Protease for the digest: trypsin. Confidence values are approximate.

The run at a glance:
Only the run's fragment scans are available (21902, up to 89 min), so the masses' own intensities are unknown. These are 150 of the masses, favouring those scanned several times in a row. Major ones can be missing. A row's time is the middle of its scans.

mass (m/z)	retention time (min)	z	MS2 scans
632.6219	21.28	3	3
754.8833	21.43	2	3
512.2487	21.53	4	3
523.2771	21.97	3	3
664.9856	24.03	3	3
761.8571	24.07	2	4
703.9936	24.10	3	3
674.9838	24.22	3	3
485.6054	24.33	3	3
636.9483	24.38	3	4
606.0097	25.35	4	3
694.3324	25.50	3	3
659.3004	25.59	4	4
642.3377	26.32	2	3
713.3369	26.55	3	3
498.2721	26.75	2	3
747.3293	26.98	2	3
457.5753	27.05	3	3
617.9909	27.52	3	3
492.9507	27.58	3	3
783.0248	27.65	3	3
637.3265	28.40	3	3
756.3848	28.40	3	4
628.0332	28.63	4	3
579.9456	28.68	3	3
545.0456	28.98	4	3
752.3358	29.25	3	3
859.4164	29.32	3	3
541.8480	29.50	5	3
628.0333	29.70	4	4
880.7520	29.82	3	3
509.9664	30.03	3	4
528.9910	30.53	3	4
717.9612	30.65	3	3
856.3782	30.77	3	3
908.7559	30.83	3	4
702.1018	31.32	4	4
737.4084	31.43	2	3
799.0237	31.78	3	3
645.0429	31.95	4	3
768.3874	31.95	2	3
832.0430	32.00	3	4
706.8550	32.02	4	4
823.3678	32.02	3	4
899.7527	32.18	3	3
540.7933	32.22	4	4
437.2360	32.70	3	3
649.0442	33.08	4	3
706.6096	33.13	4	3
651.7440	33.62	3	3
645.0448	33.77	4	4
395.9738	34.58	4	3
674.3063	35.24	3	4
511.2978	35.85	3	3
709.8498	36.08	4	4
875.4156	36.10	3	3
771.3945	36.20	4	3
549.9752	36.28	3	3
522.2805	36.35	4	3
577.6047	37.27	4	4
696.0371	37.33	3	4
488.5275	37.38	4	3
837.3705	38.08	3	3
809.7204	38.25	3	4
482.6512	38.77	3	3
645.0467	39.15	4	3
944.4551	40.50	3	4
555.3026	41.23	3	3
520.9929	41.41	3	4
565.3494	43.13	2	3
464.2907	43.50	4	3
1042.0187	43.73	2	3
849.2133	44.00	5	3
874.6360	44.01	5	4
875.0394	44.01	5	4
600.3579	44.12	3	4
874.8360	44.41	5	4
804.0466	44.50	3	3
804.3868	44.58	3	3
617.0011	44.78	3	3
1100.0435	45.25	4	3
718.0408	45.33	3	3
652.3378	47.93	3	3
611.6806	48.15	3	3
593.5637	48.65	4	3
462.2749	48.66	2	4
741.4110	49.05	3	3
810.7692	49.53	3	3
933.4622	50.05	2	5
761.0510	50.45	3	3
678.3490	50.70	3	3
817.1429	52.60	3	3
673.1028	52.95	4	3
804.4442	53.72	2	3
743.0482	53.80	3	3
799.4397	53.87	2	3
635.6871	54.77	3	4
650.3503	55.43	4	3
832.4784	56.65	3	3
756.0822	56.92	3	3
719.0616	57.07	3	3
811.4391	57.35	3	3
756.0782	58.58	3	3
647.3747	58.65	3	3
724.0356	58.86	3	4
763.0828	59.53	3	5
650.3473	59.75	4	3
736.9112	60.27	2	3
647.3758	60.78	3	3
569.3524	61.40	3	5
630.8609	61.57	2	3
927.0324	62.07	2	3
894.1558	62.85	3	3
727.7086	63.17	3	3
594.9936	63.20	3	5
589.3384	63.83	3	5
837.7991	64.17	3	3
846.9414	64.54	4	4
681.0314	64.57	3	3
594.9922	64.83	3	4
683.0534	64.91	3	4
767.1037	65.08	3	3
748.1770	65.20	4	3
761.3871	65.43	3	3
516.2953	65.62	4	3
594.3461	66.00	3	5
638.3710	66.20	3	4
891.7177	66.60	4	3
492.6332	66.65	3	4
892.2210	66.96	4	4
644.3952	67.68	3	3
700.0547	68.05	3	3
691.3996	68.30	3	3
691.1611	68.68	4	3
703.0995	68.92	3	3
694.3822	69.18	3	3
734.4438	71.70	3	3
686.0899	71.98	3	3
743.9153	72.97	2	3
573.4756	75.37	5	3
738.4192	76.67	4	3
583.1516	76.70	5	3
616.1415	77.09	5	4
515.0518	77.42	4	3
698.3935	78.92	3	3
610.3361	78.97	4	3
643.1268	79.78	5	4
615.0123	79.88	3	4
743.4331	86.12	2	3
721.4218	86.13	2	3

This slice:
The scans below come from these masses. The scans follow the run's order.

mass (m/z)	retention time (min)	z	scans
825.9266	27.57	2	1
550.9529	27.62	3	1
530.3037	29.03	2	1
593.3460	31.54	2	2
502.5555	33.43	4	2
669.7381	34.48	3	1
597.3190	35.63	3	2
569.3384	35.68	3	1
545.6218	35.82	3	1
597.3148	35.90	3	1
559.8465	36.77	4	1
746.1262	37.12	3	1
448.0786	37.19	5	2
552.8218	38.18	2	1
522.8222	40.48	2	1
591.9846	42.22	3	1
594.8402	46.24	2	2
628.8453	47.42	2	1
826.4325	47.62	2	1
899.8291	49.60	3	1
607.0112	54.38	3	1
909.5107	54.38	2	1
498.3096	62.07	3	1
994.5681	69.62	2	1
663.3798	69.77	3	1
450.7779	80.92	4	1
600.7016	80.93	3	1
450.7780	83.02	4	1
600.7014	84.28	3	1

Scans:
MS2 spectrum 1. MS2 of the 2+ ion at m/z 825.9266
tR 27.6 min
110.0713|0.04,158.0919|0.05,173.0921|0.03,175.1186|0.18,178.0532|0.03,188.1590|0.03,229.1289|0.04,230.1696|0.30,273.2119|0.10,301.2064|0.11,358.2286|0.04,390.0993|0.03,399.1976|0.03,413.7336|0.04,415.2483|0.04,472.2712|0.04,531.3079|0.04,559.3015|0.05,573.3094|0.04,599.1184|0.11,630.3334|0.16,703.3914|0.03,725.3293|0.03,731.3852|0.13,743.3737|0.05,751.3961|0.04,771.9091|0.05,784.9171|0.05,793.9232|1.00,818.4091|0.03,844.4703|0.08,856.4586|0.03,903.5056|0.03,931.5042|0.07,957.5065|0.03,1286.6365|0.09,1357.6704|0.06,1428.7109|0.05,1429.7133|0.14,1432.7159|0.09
Peak annotations: y1 = 175.12; y6 = 573.31; b1 = 301.21; b2 = 358.23; b3 = 415.25; b4 = 472.27; b5 = 559.30; b6 = 630.33; b7 = 731.39; b8 = 844.47; b9 = 931.50; y1-NH3 = 158.09; y2-NH3 = 229.13; y8-CH4SO = 743.37; y9-CH4SO = 856.46; y10-CH4SO = 957.51; y15-CH4SO = 1286.64; a1 = 273.21; a5 = 531.31; a7 = 703.39; a9 = 903.51; precursor-CH4SO 2+ = 793.92; whole tag = 230.17
Best hit: [TMT6plex]-AGGGSATLSM[Oxidation]GQAAAR
Confidence: high, 99%

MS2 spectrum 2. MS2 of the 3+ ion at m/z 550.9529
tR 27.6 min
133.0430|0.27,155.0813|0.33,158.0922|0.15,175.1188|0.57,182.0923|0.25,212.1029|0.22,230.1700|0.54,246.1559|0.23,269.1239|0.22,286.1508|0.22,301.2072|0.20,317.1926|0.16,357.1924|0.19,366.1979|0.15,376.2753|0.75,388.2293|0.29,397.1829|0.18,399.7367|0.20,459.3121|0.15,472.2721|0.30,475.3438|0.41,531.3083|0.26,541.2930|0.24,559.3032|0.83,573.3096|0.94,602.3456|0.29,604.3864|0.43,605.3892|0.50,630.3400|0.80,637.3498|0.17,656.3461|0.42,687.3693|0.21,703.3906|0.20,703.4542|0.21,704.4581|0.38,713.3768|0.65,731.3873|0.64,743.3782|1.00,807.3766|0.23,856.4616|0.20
The same neutral mass as scan 1, at another charge and at about the same time. Recurring here: scan 1's b1, b4, b5, b6, b7, y1 and y6.
Peak annotations: y1 = 175.12; y2 = 246.16; y3 = 317.19; y4 = 388.23; y6 = 573.31; y8 = 807.38; b1 = 301.21; b4 = 472.27; b5 = 559.30; b6 = 630.34; b7 = 731.39; y1-NH3 = 158.09; y7-CH4SO = 656.35; y8-CH4SO = 743.38; y9-CH4SO = 856.46; b5-H2O = 541.29; b7-H2O = 713.38; a5 = 531.31; a6 = 602.35; a7 = 703.39; whole tag = 230.17
Best hit: [TMT6plex]-AGGGSATLSM[Oxidation]GQAAAR
Confidence: high, 99%

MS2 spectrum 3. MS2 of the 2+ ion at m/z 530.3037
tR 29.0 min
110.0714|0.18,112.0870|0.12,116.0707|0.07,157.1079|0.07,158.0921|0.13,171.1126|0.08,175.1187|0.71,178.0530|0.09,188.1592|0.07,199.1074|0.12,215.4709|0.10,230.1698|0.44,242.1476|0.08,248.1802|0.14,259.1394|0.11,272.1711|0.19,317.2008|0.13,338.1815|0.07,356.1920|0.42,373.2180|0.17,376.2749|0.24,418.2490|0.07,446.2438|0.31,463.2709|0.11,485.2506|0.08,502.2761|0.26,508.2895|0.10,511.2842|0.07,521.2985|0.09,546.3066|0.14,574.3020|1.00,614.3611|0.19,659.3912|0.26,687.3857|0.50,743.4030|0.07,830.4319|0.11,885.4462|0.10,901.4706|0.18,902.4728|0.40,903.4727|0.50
Peak annotations: y1 = 175.12; y3 = 373.22; y5 = 614.36; y6 = 743.40; b1 = 317.20; b2 = 446.24; b3 = 574.30; b4 = 687.39; y1-H2O = 157.11; y1-NH3 = 158.09; y2-NH3 = 259.14; y3-NH3 = 356.19; a2 = 418.25; a3 = 546.31; a4 = 659.39; precursor-H2O 2+ = 521.30; int(PT-CO) = 171.11; int(PT) = 199.11; int(QL) = 242.15; immonium R-NH3 = 112.09; whole tag = 230.17
Best hit: [TMT6plex]-SEQLPTR
Confidence: high, 99%

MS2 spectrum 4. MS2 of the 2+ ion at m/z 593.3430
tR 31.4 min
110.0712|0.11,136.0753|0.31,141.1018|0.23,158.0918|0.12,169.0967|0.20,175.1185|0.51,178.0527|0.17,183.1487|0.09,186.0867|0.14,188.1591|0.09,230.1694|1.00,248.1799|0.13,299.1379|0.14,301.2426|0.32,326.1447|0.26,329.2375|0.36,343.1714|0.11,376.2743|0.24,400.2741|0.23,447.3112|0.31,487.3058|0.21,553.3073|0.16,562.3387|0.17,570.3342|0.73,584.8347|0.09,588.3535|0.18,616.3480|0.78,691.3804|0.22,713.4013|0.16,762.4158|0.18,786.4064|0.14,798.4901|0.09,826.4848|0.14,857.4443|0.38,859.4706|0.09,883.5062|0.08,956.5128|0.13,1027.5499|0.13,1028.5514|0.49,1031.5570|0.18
Peak annotations: y1 = 175.12; y5 = 570.33; y7 = 786.41; y8 = 857.44; b1 = 329.24; b2 = 400.27; b3 = 487.31; b4 = 616.35; b5 = 713.40; b6 = 826.48; b7 = 883.51; y1-NH3 = 158.09; y3-NH3 = 343.17; y5-NH3 = 553.31; a1 = 301.24; a4 = 588.35; a6 = 798.49; int(GQ) = 186.09; whole tag = 230.17
Best hit: [TMT6plex]-VASEPIGQR
Confidence: high, 99%

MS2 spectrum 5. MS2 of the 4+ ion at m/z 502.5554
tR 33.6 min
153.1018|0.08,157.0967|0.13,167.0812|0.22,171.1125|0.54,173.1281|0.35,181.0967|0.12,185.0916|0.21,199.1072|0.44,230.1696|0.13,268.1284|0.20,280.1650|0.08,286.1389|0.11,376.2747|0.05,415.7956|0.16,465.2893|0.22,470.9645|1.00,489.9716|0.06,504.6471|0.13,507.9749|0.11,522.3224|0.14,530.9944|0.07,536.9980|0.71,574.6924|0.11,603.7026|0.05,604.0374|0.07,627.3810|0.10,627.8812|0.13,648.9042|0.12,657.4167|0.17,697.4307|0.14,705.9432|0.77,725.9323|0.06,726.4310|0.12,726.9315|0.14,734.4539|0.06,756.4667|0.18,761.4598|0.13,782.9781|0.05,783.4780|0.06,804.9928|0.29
Peak annotations: y1 = 376.27; y3 2+ = 415.80; y7 2+ = 657.42; y8 2+ = 705.94; y8 3+ = 470.96; y9 2+ = 756.47; y9 3+ = 504.65; y10 2+ = 804.99; y10 3+ = 537.00; y11 3+ = 574.69; y12 3+ = 603.70; b2 = 199.11; b3 = 286.14; y7-NH3 2+ = 648.90; y8-NH3 2+ = 697.43; b2-H2O = 181.10; b3-H2O = 268.13; a2 = 171.11; int(PS-CO) = 157.10; int(PS-H2O) = 167.08; int(PS) = 185.09; whole tag = 230.17; y12 3+ iso1 = 604.04
Best hit: TPSLPTPPTREPK[TMT6plex]K[TMT6plex]
Confidence: high, 99%

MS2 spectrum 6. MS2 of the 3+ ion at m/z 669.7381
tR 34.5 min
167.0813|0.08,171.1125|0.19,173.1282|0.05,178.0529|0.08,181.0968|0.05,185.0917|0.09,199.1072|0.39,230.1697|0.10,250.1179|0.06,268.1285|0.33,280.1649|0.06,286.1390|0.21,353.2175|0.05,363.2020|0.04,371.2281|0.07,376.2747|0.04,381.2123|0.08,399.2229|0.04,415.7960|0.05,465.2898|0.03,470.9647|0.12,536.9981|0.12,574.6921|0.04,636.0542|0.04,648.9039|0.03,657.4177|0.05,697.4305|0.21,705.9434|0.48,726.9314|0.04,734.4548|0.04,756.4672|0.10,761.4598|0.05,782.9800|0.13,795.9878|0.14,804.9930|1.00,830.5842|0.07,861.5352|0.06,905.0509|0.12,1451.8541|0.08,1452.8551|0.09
Same neutral mass as scan 5, in a different charge state. Shared peaks include scan 5's b3, y1, y3 2+, y7 2+, y8 2+, y9 2+, y10 2+ and y11 3+.
Peak annotations: y1 = 376.27; y3 = 830.58; y3 2+ = 415.80; y7 2+ = 657.42; y8 2+ = 705.94; y9 2+ = 756.47; y10 2+ = 804.99; y11 2+ = 861.54; y11 3+ = 574.69; y12 2+ = 905.05; y13 3+ = 636.05; b2 = 199.11; b3 = 286.14; b4 = 399.22; y7-NH3 2+ = 648.90; y8-NH3 2+ = 697.43; y10-H2O 2+ = 795.99; b2-H2O = 181.10; b3-H2O = 268.13; b4-H2O = 381.21; a2 = 171.11; a4 = 371.23; int(PS-H2O) = 167.08; int(PS) = 185.09; whole tag = 230.17
Best hit: TPSLPTPPTREPK[TMT6plex]K[TMT6plex]
Confidence: high, 99%

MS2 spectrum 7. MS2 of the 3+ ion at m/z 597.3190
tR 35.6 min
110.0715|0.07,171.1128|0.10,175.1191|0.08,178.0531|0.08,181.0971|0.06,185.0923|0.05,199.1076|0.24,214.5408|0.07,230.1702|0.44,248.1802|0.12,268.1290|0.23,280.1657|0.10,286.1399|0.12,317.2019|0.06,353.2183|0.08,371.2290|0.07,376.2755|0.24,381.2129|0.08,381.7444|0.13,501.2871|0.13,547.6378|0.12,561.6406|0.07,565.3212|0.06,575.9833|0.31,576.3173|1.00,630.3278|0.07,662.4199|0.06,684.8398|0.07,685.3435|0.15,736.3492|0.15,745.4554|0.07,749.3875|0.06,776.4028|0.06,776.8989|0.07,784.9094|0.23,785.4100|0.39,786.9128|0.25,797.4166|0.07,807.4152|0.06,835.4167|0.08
Peak annotations: y1 = 376.28; b1 = 317.20; b5 = 736.35; b6 = 835.42; y3-NH3 = 662.42; precursor-CH4SO 3+ = 575.98; whole tag = 230.17
Best hit: [TMT6plex]-STC[Carbamidomethyl]TGVEM[Oxidation]FRK[TMT6plex]
Confidence: fairly high, 90%

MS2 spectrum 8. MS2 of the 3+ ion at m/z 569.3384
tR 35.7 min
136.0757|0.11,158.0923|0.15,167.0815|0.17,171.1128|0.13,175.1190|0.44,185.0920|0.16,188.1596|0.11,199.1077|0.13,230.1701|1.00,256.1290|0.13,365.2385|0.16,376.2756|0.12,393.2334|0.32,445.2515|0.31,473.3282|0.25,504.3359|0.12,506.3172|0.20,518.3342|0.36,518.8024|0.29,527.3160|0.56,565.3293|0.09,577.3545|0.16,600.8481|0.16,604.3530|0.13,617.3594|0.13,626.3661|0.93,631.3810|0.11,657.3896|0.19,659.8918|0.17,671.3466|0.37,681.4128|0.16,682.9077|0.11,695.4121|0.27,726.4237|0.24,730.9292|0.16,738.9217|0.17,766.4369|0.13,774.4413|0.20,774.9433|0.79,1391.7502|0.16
Peak annotations: y1 = 175.12; y5 = 445.25; y7 = 671.35; y9 2+ = 565.33; y10 2+ = 600.85; y11 2+ = 657.39; b1 = 393.23; b2 = 506.32; b3 = 577.35; b5 2+ = 518.33; b7 2+ = 631.38; b8 2+ = 659.89; b9 2+ = 695.41; b10 2+ = 730.93; y1-NH3 = 158.09; a1 = 365.24; immonium Y = 136.08; whole tag = 230.17
Best hit: [TMT6plex]-YLATK[TMT6plex]PEGAAAR
Confidence: high, 99%

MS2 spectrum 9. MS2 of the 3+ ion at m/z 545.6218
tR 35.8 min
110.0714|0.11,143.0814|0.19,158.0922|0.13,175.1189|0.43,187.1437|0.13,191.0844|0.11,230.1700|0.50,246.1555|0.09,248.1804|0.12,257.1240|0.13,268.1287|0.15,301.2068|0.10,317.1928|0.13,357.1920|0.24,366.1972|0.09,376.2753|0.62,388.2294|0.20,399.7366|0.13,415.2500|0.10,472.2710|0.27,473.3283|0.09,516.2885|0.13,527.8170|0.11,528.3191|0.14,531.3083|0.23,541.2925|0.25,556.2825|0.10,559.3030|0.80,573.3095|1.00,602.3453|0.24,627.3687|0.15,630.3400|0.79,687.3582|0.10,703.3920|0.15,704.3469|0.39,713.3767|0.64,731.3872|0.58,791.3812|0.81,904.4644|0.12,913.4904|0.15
Compared with scan 2, this peptide measures about 15.99 Da lighter. Recurring here: scan 2's b5, b6, b7, y1, y2, y3, y4 and y6. Moved by the same mass: that scan's y8 to 791.38.
Peak annotations: y1 = 175.12; y2 = 246.16; y3 = 317.19; y4 = 388.23; y5 = 516.29; y6 = 573.31; y7 = 704.35; y8 = 791.38; y9 = 904.46; b1 = 301.21; b3 = 415.25; b4 = 472.27; b5 = 559.30; b6 = 630.34; b7 = 731.39; y1-NH3 = 158.09; y6-NH3 = 556.28; b5-H2O = 541.29; b7-H2O = 713.38; b9-H2O = 913.49; a5 = 531.31; a6 = 602.35; a7 = 703.39; int(AA) = 143.08; int(GQA) = 257.12; whole tag = 230.17
Best hit: [TMT6plex]-AGGGSATLSMGQAAAR
Confidence: high, 99%

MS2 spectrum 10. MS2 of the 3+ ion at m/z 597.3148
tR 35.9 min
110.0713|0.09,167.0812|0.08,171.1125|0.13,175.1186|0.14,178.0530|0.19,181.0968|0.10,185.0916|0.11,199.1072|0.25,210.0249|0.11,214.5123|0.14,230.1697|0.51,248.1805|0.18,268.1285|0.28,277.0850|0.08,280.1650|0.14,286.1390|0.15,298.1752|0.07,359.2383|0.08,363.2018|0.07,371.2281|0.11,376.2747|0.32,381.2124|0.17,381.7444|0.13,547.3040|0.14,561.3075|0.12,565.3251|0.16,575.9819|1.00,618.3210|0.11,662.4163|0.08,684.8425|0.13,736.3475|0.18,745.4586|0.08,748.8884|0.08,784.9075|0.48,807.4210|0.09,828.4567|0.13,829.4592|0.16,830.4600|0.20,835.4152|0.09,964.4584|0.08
The same precursor as scan 7 and at about the same time. The peaks in common include that scan's b5, b6 and y1.
Peak annotations: y1 = 376.27; b5 = 736.35; b6 = 835.42; b7 = 964.46; y3-NH3 = 662.42; y7-H2O 2+ = 547.30; a6 = 807.42; precursor-CH4SO 3+ = 575.98; whole tag = 230.17
Best hit: [TMT6plex]-STC[Carbamidomethyl]TGVEM[Oxidation]FRK[TMT6plex]
Confidence: fairly high, 90%

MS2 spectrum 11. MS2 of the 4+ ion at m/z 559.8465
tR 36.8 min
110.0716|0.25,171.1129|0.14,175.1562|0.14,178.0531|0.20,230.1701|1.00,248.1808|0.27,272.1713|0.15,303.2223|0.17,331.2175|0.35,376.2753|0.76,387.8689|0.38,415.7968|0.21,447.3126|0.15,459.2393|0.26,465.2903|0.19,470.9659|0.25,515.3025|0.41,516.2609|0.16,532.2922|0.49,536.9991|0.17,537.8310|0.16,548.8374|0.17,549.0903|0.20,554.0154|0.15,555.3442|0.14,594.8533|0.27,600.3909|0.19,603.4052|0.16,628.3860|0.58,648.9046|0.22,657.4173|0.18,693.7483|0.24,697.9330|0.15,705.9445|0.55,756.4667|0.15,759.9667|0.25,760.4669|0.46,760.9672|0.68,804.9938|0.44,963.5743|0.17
Compared with scan 5, this peptide measures about 229.16 Da heavier. Recurring here: scan 5's y1, y3 2+, y7 2+, y8 2+, y8 3+, y9 2+, y10 2+ and y10 3+. Moved by the same mass: that scan's b3 to 515.30.
Peak annotations: y1 = 376.28; y3 2+ = 415.80; y7 2+ = 657.42; y8 2+ = 705.94; y8 3+ = 470.97; y9 2+ = 756.47; y10 2+ = 804.99; y10 3+ = 537.00; b1 = 331.22; b3 = 515.30; b4 = 628.39; y7-NH3 2+ = 648.90; a1 = 303.22; a4 = 600.39; precursor-H2O 4+ = 555.34; whole tag = 230.17
Best hit: [TMT6plex]-TPSLPTPPTREPK[TMT6plex]K[TMT6plex]
Confidence: high, 99%

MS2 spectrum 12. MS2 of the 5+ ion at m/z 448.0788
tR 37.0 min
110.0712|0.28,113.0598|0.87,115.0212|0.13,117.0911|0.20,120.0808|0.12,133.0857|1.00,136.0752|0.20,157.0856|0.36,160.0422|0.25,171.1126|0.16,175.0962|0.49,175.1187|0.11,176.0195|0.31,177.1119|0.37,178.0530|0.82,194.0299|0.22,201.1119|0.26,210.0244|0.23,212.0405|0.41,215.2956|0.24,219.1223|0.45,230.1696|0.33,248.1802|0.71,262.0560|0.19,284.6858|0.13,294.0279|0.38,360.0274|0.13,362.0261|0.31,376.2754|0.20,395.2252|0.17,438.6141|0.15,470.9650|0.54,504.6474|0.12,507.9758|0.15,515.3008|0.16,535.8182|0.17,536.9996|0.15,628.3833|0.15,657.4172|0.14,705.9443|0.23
The same neutral mass as scan 11, in a different charge state and at about the same time. Recurring here: scan 11's b3, b4, y1, y7 2+, y8 2+, y8 3+ and y10 3+.
Peak annotations: y1 = 376.28; y7 2+ = 657.42; y7 3+ = 438.61; y8 2+ = 705.94; y8 3+ = 470.97; y9 3+ = 504.65; y10 3+ = 537.00; b3 = 515.30; b4 = 628.38; whole tag = 230.17
Best hit: [TMT6plex]-TPSLPTPPTREPK[TMT6plex]K[TMT6plex]
Confidence: fairly high, 90%

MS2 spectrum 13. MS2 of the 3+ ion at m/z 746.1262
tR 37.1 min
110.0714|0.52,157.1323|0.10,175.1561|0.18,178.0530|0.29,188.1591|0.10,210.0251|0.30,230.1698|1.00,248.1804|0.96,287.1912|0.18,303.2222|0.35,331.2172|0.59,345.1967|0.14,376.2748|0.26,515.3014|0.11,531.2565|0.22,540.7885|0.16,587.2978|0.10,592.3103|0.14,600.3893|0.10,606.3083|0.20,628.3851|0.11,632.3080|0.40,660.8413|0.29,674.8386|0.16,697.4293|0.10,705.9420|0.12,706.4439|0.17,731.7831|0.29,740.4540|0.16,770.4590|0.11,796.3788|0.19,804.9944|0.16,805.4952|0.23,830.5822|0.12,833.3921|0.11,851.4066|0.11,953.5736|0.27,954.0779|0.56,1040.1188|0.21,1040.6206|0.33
Same neutral mass as scan 11, at another charge and at about the same time. Recurring here: that scan's b1, b3, b4, y1, y8 2+ and y10 2+.
Peak annotations: y1 = 376.27; y3 = 830.58; y8 2+ = 705.94; y10 2+ = 804.99; y13 2+ = 953.57; b1 = 331.22; b3 = 515.30; b4 = 628.39; y8-NH3 2+ = 697.43; a1 = 303.22; a4 = 600.39; precursor-NH3 3+ = 740.45; whole tag = 230.17; y8 2+ iso1 = 706.44; y10 2+ iso1 = 805.50; y13 2+ iso1 = 954.08
Best hit: [TMT6plex]-TPSLPTPPTREPK[TMT6plex]K[TMT6plex]
Confidence: fairly high, 90%

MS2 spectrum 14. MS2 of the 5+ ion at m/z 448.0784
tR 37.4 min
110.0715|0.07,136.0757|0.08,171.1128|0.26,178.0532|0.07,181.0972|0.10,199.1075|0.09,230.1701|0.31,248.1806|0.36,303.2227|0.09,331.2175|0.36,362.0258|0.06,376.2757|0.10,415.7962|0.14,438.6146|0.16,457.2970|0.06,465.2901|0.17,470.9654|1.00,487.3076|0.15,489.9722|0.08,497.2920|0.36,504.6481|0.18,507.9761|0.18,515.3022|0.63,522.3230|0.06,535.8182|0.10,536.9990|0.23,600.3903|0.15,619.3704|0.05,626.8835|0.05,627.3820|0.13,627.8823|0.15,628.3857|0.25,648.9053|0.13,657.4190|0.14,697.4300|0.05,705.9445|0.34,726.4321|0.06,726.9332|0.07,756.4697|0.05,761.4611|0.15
Same neutral mass as scan 13, at another charge and at about the same time. Recurring here: scan 13's b1, b3, b4, y1 and y8 2+.
Peak annotations: y1 = 376.28; y3 2+ = 415.80; y7 2+ = 657.42; y7 3+ = 438.61; y8 2+ = 705.94; y8 3+ = 470.97; y9 2+ = 756.47; y9 3+ = 504.65; y10 3+ = 537.00; b1 = 331.22; b3 = 515.30; b4 = 628.39; y7-NH3 2+ = 648.91; y8-NH3 2+ = 697.43; b3-H2O = 497.29; a1 = 303.22; a3 = 487.31; a4 = 600.39; int(PT-CO) = 171.11; int(PT-H2O) = 181.10; int(PT) = 199.11; whole tag = 230.17
Best hit: [TMT6plex]-TPSLPTPPTREPK[TMT6plex]K[TMT6plex]
Confidence: high, 99%

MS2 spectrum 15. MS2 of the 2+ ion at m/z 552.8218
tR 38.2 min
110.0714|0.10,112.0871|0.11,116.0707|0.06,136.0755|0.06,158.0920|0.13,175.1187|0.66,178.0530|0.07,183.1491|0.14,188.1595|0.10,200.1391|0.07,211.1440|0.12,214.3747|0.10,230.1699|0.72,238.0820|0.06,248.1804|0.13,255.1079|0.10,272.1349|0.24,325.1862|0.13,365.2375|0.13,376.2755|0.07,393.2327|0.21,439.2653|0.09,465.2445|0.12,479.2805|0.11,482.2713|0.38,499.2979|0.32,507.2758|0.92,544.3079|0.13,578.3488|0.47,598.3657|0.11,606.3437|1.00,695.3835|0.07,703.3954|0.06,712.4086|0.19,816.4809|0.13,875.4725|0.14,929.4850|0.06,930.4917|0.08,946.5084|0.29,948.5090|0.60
Peak annotations: y1 = 175.12; y4 = 499.30; y5 = 598.37; y6 = 712.41; b1 = 393.23; b2 = 507.28; b3 = 606.34; b4 = 703.40; b5 = 816.48; y1-NH3 = 158.09; y2-NH3 = 272.13; y4-NH3 = 482.27; y6-NH3 = 695.38; a1 = 365.24; a2 = 479.28; a3 = 578.35; precursor-NH3 2+ = 544.31; int(PL-CO) = 183.15; int(PL) = 211.14; int(PLN) = 325.19; immonium R-NH3 = 112.09; immonium Y = 136.08; whole tag = 230.17
Best hit: [TMT6plex]-YNVPLNR
Confidence: high, 99%

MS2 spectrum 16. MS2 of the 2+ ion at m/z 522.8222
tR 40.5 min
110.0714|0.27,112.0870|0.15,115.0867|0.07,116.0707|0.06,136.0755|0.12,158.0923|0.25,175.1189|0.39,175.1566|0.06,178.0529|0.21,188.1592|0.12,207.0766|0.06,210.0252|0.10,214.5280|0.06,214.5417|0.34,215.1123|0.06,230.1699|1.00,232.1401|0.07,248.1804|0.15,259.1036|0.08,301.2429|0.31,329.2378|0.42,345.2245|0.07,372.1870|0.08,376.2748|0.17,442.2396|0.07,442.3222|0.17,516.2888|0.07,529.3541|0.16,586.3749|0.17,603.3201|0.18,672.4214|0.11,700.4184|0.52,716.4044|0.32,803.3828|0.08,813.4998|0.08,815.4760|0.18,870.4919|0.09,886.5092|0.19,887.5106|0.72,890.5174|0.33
Peak annotations: y1 = 175.12; y2 = 232.14; y3 = 345.22; y5 = 516.29; y6 = 603.32; y7 = 716.40; b1 = 329.24; b2 = 442.32; b3 = 529.35; b4 = 586.37; b5 = 700.42; b6 = 813.50; y1-NH3 = 158.09; y2-NH3 = 215.11; y4-NH3 = 442.24; a1 = 301.24; a5 = 672.42; int(SGN) = 259.10; int(LSGN) = 372.19; immonium R-NH3 = 112.09; whole tag = 230.17
Best hit: [TMT6plex]-VLSGNLGR
Confidence: high, 99%

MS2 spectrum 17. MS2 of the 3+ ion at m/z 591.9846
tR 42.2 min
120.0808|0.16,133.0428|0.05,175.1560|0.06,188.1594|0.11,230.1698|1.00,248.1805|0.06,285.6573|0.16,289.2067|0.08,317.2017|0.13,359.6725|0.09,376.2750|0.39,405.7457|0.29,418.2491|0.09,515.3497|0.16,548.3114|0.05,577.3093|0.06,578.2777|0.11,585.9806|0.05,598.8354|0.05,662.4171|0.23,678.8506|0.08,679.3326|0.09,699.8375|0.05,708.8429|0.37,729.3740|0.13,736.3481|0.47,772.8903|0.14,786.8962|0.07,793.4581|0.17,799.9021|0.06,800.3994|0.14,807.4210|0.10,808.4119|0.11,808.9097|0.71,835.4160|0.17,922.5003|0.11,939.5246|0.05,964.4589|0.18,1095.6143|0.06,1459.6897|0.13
Compared with scan 10, the neutral mass is about 15.99 Da lighter. The peaks in common include scan 10's b5, b6, b7 and y1.
Peak annotations: y1 = 376.28; y4 2+ = 405.75; y5 = 939.52; y7 = 1095.61; y7 2+ = 548.31; y8 2+ = 598.84; y9 2+ = 678.85; y10 2+ = 729.37; b1 = 317.20; b2 = 418.25; b3 = 578.28; b4 = 679.33; b5 = 736.35; b6 = 835.42; b7 = 964.46; b10 2+ = 699.84; y2-NH3 = 515.35; y3-NH3 = 662.42; y4-NH3 = 793.46; y5-NH3 = 922.50; a1 = 289.21; a6 = 807.42; precursor-H2O 3+ = 585.98; immonium F = 120.08; immonium C(cam) = 133.04; whole tag = 230.17
Best hit: [TMT6plex]-STC[Carbamidomethyl]TGVEMFRK[TMT6plex]
Confidence: high, 99%

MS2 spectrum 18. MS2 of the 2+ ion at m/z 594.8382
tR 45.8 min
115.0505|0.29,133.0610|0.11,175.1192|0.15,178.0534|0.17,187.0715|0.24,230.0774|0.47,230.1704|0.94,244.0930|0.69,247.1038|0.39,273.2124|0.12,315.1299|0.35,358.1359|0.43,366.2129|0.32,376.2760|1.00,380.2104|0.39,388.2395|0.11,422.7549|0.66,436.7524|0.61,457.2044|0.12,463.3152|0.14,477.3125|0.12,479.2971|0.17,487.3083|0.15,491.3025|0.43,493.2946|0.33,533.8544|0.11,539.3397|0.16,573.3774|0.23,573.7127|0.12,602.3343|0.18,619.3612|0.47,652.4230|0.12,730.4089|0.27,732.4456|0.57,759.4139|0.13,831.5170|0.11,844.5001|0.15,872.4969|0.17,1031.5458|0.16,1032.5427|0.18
Peak annotations: y1 = 175.12; b2 = 388.24; b3 = 487.31; b5 = 730.41; a1 = 273.21; whole tag = 230.17
Best hit: [TMT6plex]-ASVWGINGR
Confidence: fairly high, 90%

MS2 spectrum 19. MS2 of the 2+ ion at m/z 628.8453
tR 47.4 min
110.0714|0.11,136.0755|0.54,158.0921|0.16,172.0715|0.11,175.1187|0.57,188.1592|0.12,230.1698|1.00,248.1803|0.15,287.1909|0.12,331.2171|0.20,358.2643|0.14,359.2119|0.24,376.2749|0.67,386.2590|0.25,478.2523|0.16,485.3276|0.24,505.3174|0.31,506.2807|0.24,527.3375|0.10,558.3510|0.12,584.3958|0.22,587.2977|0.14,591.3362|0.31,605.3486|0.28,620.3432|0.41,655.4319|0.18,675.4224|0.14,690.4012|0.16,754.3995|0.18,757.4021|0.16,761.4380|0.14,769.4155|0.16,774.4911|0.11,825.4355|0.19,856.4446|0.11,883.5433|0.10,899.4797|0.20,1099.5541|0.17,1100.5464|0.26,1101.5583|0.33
Peak annotations: y1 = 175.12; b1 = 359.21; b2 = 506.28; b3 = 605.35; y1-NH3 = 158.09; a1 = 331.22; precursor-NH3 2+ = 620.34; immonium Y = 136.08; whole tag = 230.17
Best hit: [TMT6plex]-EFVYSNLR
Confidence: fairly high, 95%

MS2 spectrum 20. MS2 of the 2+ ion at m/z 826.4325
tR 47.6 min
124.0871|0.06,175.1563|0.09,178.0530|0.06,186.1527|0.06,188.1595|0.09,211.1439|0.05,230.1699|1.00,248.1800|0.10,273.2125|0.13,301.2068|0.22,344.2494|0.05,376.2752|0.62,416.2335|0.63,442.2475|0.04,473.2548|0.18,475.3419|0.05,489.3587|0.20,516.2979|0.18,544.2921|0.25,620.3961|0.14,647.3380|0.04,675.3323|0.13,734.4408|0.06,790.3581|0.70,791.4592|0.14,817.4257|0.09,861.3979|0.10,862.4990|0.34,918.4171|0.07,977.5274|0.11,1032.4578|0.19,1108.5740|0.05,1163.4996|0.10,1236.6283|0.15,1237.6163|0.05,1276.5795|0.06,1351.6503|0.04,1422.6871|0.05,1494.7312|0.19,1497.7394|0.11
Peak annotations: y1 = 376.28; y2 = 489.36; y3 = 620.40; y4 = 734.44; y5 = 791.46; y6 = 862.50; y7 = 977.53; y8 = 1108.57; y10 = 1236.63; y11 = 1351.65; b1 = 301.21; b2 = 416.23; b3 = 473.25; b4 = 544.29; b5 = 675.33; b6 = 790.36; b7 = 861.40; b8 = 918.42; b9 = 1032.46; b10 = 1163.50; b11 = 1276.58; a1 = 273.21; a4 = 516.30; a5 = 647.34; precursor-H2O 2+ = 817.43; whole tag = 230.17
Best hit: [TMT6plex]-ADGAMDAGNMLK[TMT6plex]
Confidence: high, 99%

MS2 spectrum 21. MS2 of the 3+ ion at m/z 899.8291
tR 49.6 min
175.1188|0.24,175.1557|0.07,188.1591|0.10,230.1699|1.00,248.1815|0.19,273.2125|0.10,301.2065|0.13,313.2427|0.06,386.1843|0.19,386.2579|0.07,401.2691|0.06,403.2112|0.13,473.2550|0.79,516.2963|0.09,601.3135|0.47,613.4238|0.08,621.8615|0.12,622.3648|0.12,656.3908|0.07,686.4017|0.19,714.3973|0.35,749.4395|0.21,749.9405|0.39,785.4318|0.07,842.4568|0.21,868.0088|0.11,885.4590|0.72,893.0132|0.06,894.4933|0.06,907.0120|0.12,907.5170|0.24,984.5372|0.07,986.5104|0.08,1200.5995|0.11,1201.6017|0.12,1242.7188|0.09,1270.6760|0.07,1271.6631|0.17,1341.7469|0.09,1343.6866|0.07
Peak annotations: y1 = 175.12; y3 = 403.21; y4 = 516.30; y8 = 885.46; y9 = 1242.72; y9 2+ = 621.86; y12 2+ = 749.44; b1 = 301.21; b3 = 473.26; b4 = 601.31; b5 = 714.40; b6 = 842.46; b8 = 986.51; b10 = 1200.60; b14 2+ = 907.01; y3-NH3 = 386.18; a1 = 273.21; a5 = 686.40; int(AAIK[TMT6plex]) = 613.42; whole tag = 230.17; y9 2+ iso1 = 622.36; b14 2+ iso1 = 907.52; b10 iso1 = 1201.60
Best hit: [TMT6plex]-AGDQIQSGVDAAIK[TMT6plex]PGNTLPMR
Confidence: high, 99%

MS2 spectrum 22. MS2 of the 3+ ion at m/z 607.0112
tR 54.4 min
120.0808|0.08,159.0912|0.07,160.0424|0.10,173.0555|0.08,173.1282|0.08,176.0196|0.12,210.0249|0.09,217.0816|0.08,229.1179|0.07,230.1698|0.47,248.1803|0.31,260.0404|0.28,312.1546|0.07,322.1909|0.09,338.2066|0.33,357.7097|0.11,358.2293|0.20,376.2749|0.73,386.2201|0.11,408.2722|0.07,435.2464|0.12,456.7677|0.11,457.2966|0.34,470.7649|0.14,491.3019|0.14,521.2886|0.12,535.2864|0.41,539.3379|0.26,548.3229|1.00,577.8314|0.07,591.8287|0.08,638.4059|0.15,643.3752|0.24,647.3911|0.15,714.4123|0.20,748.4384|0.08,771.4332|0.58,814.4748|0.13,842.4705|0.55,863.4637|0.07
Peak annotations: y1 = 376.27; y2 = 491.30; y3 = 548.32; y4 = 647.39; y5 = 748.44; y6 = 863.46; b1 = 358.23; b2 = 457.30; b3 = 643.38; b4 = 714.41; b5 = 771.43; b6 = 842.47; a6 = 814.47; int(GD) = 173.06; int(DT) = 217.08; int(ID) = 229.12; immonium W = 159.09; whole tag = 230.17
Best hit: [TMT6plex]-QVWAGAIDTVGDK[TMT6plex] picked at isotope +1
Confidence: high, 99%

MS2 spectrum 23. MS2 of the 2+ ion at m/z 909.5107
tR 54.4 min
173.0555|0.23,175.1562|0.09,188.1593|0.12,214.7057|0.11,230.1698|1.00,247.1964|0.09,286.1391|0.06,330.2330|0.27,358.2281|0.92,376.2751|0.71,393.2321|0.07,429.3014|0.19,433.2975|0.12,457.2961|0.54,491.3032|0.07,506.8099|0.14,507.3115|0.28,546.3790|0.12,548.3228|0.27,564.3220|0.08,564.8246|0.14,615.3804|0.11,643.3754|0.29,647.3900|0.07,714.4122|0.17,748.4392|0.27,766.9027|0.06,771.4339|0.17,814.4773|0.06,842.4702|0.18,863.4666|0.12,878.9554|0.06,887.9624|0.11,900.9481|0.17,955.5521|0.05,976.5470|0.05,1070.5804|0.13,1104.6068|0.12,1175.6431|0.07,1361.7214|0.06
Peak annotations: y1 = 376.28; y2 = 491.30; y3 = 548.32; y4 = 647.39; y5 = 748.44; y6 = 863.47; y7 = 976.55; y9 = 1104.61; y10 = 1175.64; y11 = 1361.72; b1 = 358.23; b2 = 457.30; b3 = 643.38; b4 = 714.41; b5 = 771.43; b6 = 842.47; b7 = 955.55; b8 = 1070.58; a1 = 330.23; a2 = 429.30; a3 = 615.38; a6 = 814.48; int(GD) = 173.06; whole tag = 230.17
Best hit: [TMT6plex]-QVWAGAIDTVGDK[TMT6plex]
Confidence: high, 99%

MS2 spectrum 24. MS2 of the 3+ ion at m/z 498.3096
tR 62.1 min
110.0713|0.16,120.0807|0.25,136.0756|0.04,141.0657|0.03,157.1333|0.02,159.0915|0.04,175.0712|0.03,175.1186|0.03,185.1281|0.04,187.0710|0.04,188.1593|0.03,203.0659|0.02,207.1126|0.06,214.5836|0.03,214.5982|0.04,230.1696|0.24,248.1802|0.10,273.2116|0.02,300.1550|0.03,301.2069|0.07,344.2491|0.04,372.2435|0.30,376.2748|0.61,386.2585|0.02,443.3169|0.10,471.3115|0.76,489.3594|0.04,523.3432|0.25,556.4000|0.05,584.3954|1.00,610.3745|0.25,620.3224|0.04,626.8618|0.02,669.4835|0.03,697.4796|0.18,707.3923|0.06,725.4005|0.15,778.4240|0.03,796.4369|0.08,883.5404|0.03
Peak annotations: y1 = 376.27; y2 = 523.34; y3 = 610.37; y4 = 725.40; y5 = 796.44; b1 = 301.21; b2 = 372.24; b3 = 471.31; b4 = 584.40; b5 = 697.48; b7 = 883.54; y4-H2O = 707.39; y5-H2O = 778.42; a1 = 273.21; a2 = 344.25; a3 = 443.32; a4 = 556.40; a5 = 669.48; int(LA-CO) = 157.13; int(DS-CO) = 175.07; int(LA) = 185.13; int(AD) = 187.07; int(DS) = 203.07; int(LAD) = 300.16; immonium F = 120.08; whole tag = 230.17
Best hit: [TMT6plex]-AAVLLADSFK[TMT6plex]
Confidence: high, 99%

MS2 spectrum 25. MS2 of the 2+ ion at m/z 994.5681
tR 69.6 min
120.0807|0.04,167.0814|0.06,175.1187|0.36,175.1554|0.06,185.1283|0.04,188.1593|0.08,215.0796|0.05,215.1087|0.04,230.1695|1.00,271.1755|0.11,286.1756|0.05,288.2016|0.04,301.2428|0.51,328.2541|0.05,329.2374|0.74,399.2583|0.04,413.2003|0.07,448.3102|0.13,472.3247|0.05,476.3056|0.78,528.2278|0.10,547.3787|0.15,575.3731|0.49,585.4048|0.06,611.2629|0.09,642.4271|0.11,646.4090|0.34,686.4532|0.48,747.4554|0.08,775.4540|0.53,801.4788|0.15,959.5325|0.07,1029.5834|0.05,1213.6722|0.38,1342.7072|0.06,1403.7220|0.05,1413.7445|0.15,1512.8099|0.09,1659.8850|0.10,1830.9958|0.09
Peak annotations: y1 = 175.12; y2 = 288.20; y4 = 472.32; y5 = 585.40; y6 = 686.45; y7 = 801.48; y9 = 1029.58; y11 = 1213.67; y12 = 1342.71; y13 = 1413.74; y14 = 1512.81; y15 = 1659.89; b1 = 329.24; b2 = 476.31; b3 = 575.37; b4 = 646.41; b5 = 775.45; b7 = 959.53; b11 = 1403.72; y2-NH3 = 271.18; a1 = 301.24; a2 = 448.31; a3 = 547.38; a5 = 747.46; int(IA) = 185.13; int(TIA) = 286.18; int(TIAI) = 399.26; int(EPSV) = 413.20; int(PSVED) = 528.23; immonium F = 120.08; whole tag = 230.17
Best hit: [TMT6plex]-VFVAEPSVEDTIAILR
Confidence: high, 99%

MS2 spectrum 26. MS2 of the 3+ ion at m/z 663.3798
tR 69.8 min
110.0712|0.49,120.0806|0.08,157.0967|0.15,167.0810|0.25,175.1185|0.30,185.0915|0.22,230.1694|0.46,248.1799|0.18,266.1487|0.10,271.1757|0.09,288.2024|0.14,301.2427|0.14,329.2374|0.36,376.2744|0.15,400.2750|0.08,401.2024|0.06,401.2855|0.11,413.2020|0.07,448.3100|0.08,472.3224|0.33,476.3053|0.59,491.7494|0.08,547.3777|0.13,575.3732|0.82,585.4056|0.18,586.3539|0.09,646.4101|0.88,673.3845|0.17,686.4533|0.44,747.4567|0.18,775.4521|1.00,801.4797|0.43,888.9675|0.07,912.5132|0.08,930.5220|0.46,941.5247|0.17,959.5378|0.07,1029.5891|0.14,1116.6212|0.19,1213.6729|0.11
The same neutral mass as scan 25, in a different charge state and at about the same time. The peaks in common include that scan's y1, y2, y4, y5, y6, y7, y9 and y11.
Peak annotations: y1 = 175.12; y2 = 288.20; y3 = 401.29; y4 = 472.32; y5 = 585.41; y6 = 686.45; y7 = 801.48; y8 = 930.52; y9 = 1029.59; y10 = 1116.62; y11 = 1213.67; b1 = 329.24; b2 = 476.31; b3 = 575.37; b4 = 646.41; b5 = 775.45; b7 = 959.54; y2-NH3 = 271.18; y8-H2O = 912.51; b7-H2O = 941.52; a1 = 301.24; a2 = 448.31; a3 = 547.38; a5 = 747.46; int(PS-CO) = 157.10; int(PS-H2O) = 167.08; int(PS) = 185.09; int(DTIA) = 401.20; int(EPSV) = 413.20; immonium F = 120.08; whole tag = 230.17
Best hit: [TMT6plex]-VFVAEPSVEDTIAILR
Confidence: high, 99%

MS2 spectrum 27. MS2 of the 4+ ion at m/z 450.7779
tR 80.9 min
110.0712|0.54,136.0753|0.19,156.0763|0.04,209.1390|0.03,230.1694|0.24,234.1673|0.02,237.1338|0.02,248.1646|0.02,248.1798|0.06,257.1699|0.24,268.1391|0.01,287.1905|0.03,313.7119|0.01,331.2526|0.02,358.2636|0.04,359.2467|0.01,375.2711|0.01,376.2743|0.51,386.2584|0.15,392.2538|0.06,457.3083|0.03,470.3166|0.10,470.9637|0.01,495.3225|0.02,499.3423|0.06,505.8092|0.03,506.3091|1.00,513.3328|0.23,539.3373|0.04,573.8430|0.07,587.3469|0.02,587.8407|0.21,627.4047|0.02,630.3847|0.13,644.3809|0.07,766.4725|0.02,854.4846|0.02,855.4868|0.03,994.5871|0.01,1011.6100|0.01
Peak annotations: y1 = 376.27; y2 = 513.33; y2 2+ = 257.17; y3 2+ = 313.71; y7 2+ = 587.35; b1 = 287.19; b2 = 386.26; b3 = 499.34; b4 = 627.40; b5 2+ = 392.25; b7 = 1011.61; b7 2+ = 506.31; b8 2+ = 587.84; b9 2+ = 644.38; y1-NH3 = 359.25; y2-H2O = 495.32; b5-NH3 = 766.47; b7-NH3 = 994.59; a2 = 358.26; immonium H = 110.07; immonium Y = 136.08; whole tag = 230.17
Best hit: [TMT6plex]-GVIQRLDYLHK[TMT6plex]
Confidence: high, 99%

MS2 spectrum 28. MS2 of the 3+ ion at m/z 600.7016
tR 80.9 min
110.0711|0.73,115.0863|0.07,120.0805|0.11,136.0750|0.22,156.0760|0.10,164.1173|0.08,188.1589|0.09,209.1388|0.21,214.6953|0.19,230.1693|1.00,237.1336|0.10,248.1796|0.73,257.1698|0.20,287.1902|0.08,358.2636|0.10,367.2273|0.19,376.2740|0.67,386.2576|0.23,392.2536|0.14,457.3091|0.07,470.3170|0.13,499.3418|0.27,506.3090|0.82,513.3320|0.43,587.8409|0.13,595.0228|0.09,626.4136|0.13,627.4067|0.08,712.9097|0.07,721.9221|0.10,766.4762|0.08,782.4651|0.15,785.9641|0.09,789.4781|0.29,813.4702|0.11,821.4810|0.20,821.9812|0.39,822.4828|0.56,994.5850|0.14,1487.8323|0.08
Same neutral mass as scan 27, in a different charge state and at about the same time. Recurring here: that scan's b2, b3, b5 2+, b7 2+, b8 2+, y1, y2 and y2 2+.
Peak annotations: y1 = 376.27; y2 = 513.33; y2 2+ = 257.17; y3 = 626.41; y4 = 789.48; b1 = 287.19; b2 = 386.26; b3 = 499.34; b5 2+ = 392.25; b7 2+ = 506.31; b8 2+ = 587.84; b10 2+ = 712.91; b5-NH3 = 766.48; b7-NH3 = 994.59; a2 = 358.26; precursor-NH3 3+ = 595.02; immonium H = 110.07; immonium Y = 136.08; whole tag = 230.17
Best hit: [TMT6plex]-GVIQRLDYLHK[TMT6plex]
Confidence: high, 99%

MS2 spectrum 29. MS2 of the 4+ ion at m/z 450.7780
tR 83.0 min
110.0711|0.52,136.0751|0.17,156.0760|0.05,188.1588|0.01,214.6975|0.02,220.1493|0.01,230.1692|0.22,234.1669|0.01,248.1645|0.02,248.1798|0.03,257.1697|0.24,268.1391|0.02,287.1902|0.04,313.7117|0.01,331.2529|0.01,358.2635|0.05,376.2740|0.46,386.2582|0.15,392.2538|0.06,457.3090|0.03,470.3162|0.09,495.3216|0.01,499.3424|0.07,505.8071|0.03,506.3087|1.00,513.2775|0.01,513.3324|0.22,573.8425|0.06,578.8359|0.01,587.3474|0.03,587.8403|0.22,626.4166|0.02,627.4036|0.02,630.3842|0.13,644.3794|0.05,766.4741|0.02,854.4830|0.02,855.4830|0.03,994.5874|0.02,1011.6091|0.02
Same neutral mass as scan 28, at another charge, but 2 min later. Shared peaks include that scan's b3, b5 2+, b7 2+, b8 2+, y1, y2, y2 2+ and y3.
Peak annotations: y1 = 376.27; y2 = 513.33; y2 2+ = 257.17; y3 = 626.42; y3 2+ = 313.71; y7 2+ = 587.35; b1 = 287.19; b2 = 386.26; b3 = 499.34; b4 = 627.40; b5 2+ = 392.25; b7 = 1011.61; b7 2+ = 506.31; b8 2+ = 587.84; b9 2+ = 644.38; y2-H2O = 495.32; b5-NH3 = 766.47; b7-NH3 = 994.59; b8-H2O 2+ = 578.84; a2 = 358.26; int(QRLD) = 513.28; immonium H = 110.07; immonium Y = 136.08; whole tag = 230.17
Best hit: [TMT6plex]-GVIQRLDYLHK[TMT6plex]
Confidence: high, 99%

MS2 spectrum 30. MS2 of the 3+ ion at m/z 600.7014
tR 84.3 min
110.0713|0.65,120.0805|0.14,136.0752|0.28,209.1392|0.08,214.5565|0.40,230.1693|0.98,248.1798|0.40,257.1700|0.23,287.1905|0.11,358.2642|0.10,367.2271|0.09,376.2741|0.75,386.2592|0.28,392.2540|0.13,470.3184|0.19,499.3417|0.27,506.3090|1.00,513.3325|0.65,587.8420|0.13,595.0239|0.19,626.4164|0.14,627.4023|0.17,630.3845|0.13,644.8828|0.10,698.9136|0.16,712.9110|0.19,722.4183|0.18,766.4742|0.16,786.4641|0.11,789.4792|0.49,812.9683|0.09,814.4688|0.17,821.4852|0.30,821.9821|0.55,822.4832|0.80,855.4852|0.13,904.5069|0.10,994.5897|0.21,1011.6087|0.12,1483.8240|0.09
The same neutral mass as scan 27, in a different charge state, but 3 min later. Shared peaks include scan 27's b4, b5 2+, b7, b7 2+, b8 2+, y1, y2 and y2 2+.
Peak annotations: y1 = 376.27; y2 = 513.33; y2 2+ = 257.17; y3 = 626.42; y4 = 789.48; y5 = 904.51; b1 = 287.19; b2 = 386.26; b3 = 499.34; b4 = 627.40; b5 2+ = 392.25; b7 = 1011.61; b7 2+ = 506.31; b8 2+ = 587.84; b10 2+ = 712.91; y9-H2O 2+ = 698.91; b5-NH3 = 766.47; b7-NH3 = 994.59; a2 = 358.26; precursor-NH3 3+ = 595.02; immonium H = 110.07; immonium Y = 136.08; whole tag = 230.17
Best hit: [TMT6plex]-GVIQRLDYLHK[TMT6plex]
Confidence: high, 99%

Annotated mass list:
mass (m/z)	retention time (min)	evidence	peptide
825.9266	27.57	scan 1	[TMT6plex]-AGGGSATLSM[Oxidation]GQAAAR
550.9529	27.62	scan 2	[TMT6plex]-AGGGSATLSM[Oxidation]GQAAAR
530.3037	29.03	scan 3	[TMT6plex]-SEQLPTR
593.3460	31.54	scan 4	[TMT6plex]-VASEPIGQR
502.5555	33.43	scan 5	TPSLPTPPTREPK[TMT6plex]K[TMT6plex]
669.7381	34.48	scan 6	TPSLPTPPTREPK[TMT6plex]K[TMT6plex]
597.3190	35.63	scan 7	[TMT6plex]-STC[Carbamidomethyl]TGVEM[Oxidation]FRK[TMT6plex]
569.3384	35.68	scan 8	[TMT6plex]-YLATK[TMT6plex]PEGAAAR
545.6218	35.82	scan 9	[TMT6plex]-AGGGSATLSMGQAAAR
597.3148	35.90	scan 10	[TMT6plex]-STC[Carbamidomethyl]TGVEM[Oxidation]FRK[TMT6plex]
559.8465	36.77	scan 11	[TMT6plex]-TPSLPTPPTREPK[TMT6plex]K[TMT6plex]
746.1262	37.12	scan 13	[TMT6plex]-TPSLPTPPTREPK[TMT6plex]K[TMT6plex]
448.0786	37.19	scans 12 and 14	[TMT6plex]-TPSLPTPPTREPK[TMT6plex]K[TMT6plex]
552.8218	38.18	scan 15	[TMT6plex]-YNVPLNR
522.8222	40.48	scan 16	[TMT6plex]-VLSGNLGR
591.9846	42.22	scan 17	[TMT6plex]-STC[Carbamidomethyl]TGVEMFRK[TMT6plex]
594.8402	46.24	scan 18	[TMT6plex]-ASVWGINGR
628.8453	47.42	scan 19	[TMT6plex]-EFVYSNLR
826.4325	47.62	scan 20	[TMT6plex]-ADGAMDAGNMLK[TMT6plex]
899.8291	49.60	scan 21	[TMT6plex]-AGDQIQSGVDAAIK[TMT6plex]PGNTLPMR
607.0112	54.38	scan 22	[TMT6plex]-QVWAGAIDTVGDK[TMT6plex] picked at isotope +1
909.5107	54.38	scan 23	[TMT6plex]-QVWAGAIDTVGDK[TMT6plex]
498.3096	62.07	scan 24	[TMT6plex]-AAVLLADSFK[TMT6plex]
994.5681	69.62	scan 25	[TMT6plex]-VFVAEPSVEDTIAILR
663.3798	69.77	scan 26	[TMT6plex]-VFVAEPSVEDTIAILR
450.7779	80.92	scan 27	[TMT6plex]-GVIQRLDYLHK[TMT6plex]
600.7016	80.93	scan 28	[TMT6plex]-GVIQRLDYLHK[TMT6plex]
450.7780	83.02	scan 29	[TMT6plex]-GVIQRLDYLHK[TMT6plex]
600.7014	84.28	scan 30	[TMT6plex]-GVIQRLDYLHK[TMT6plex]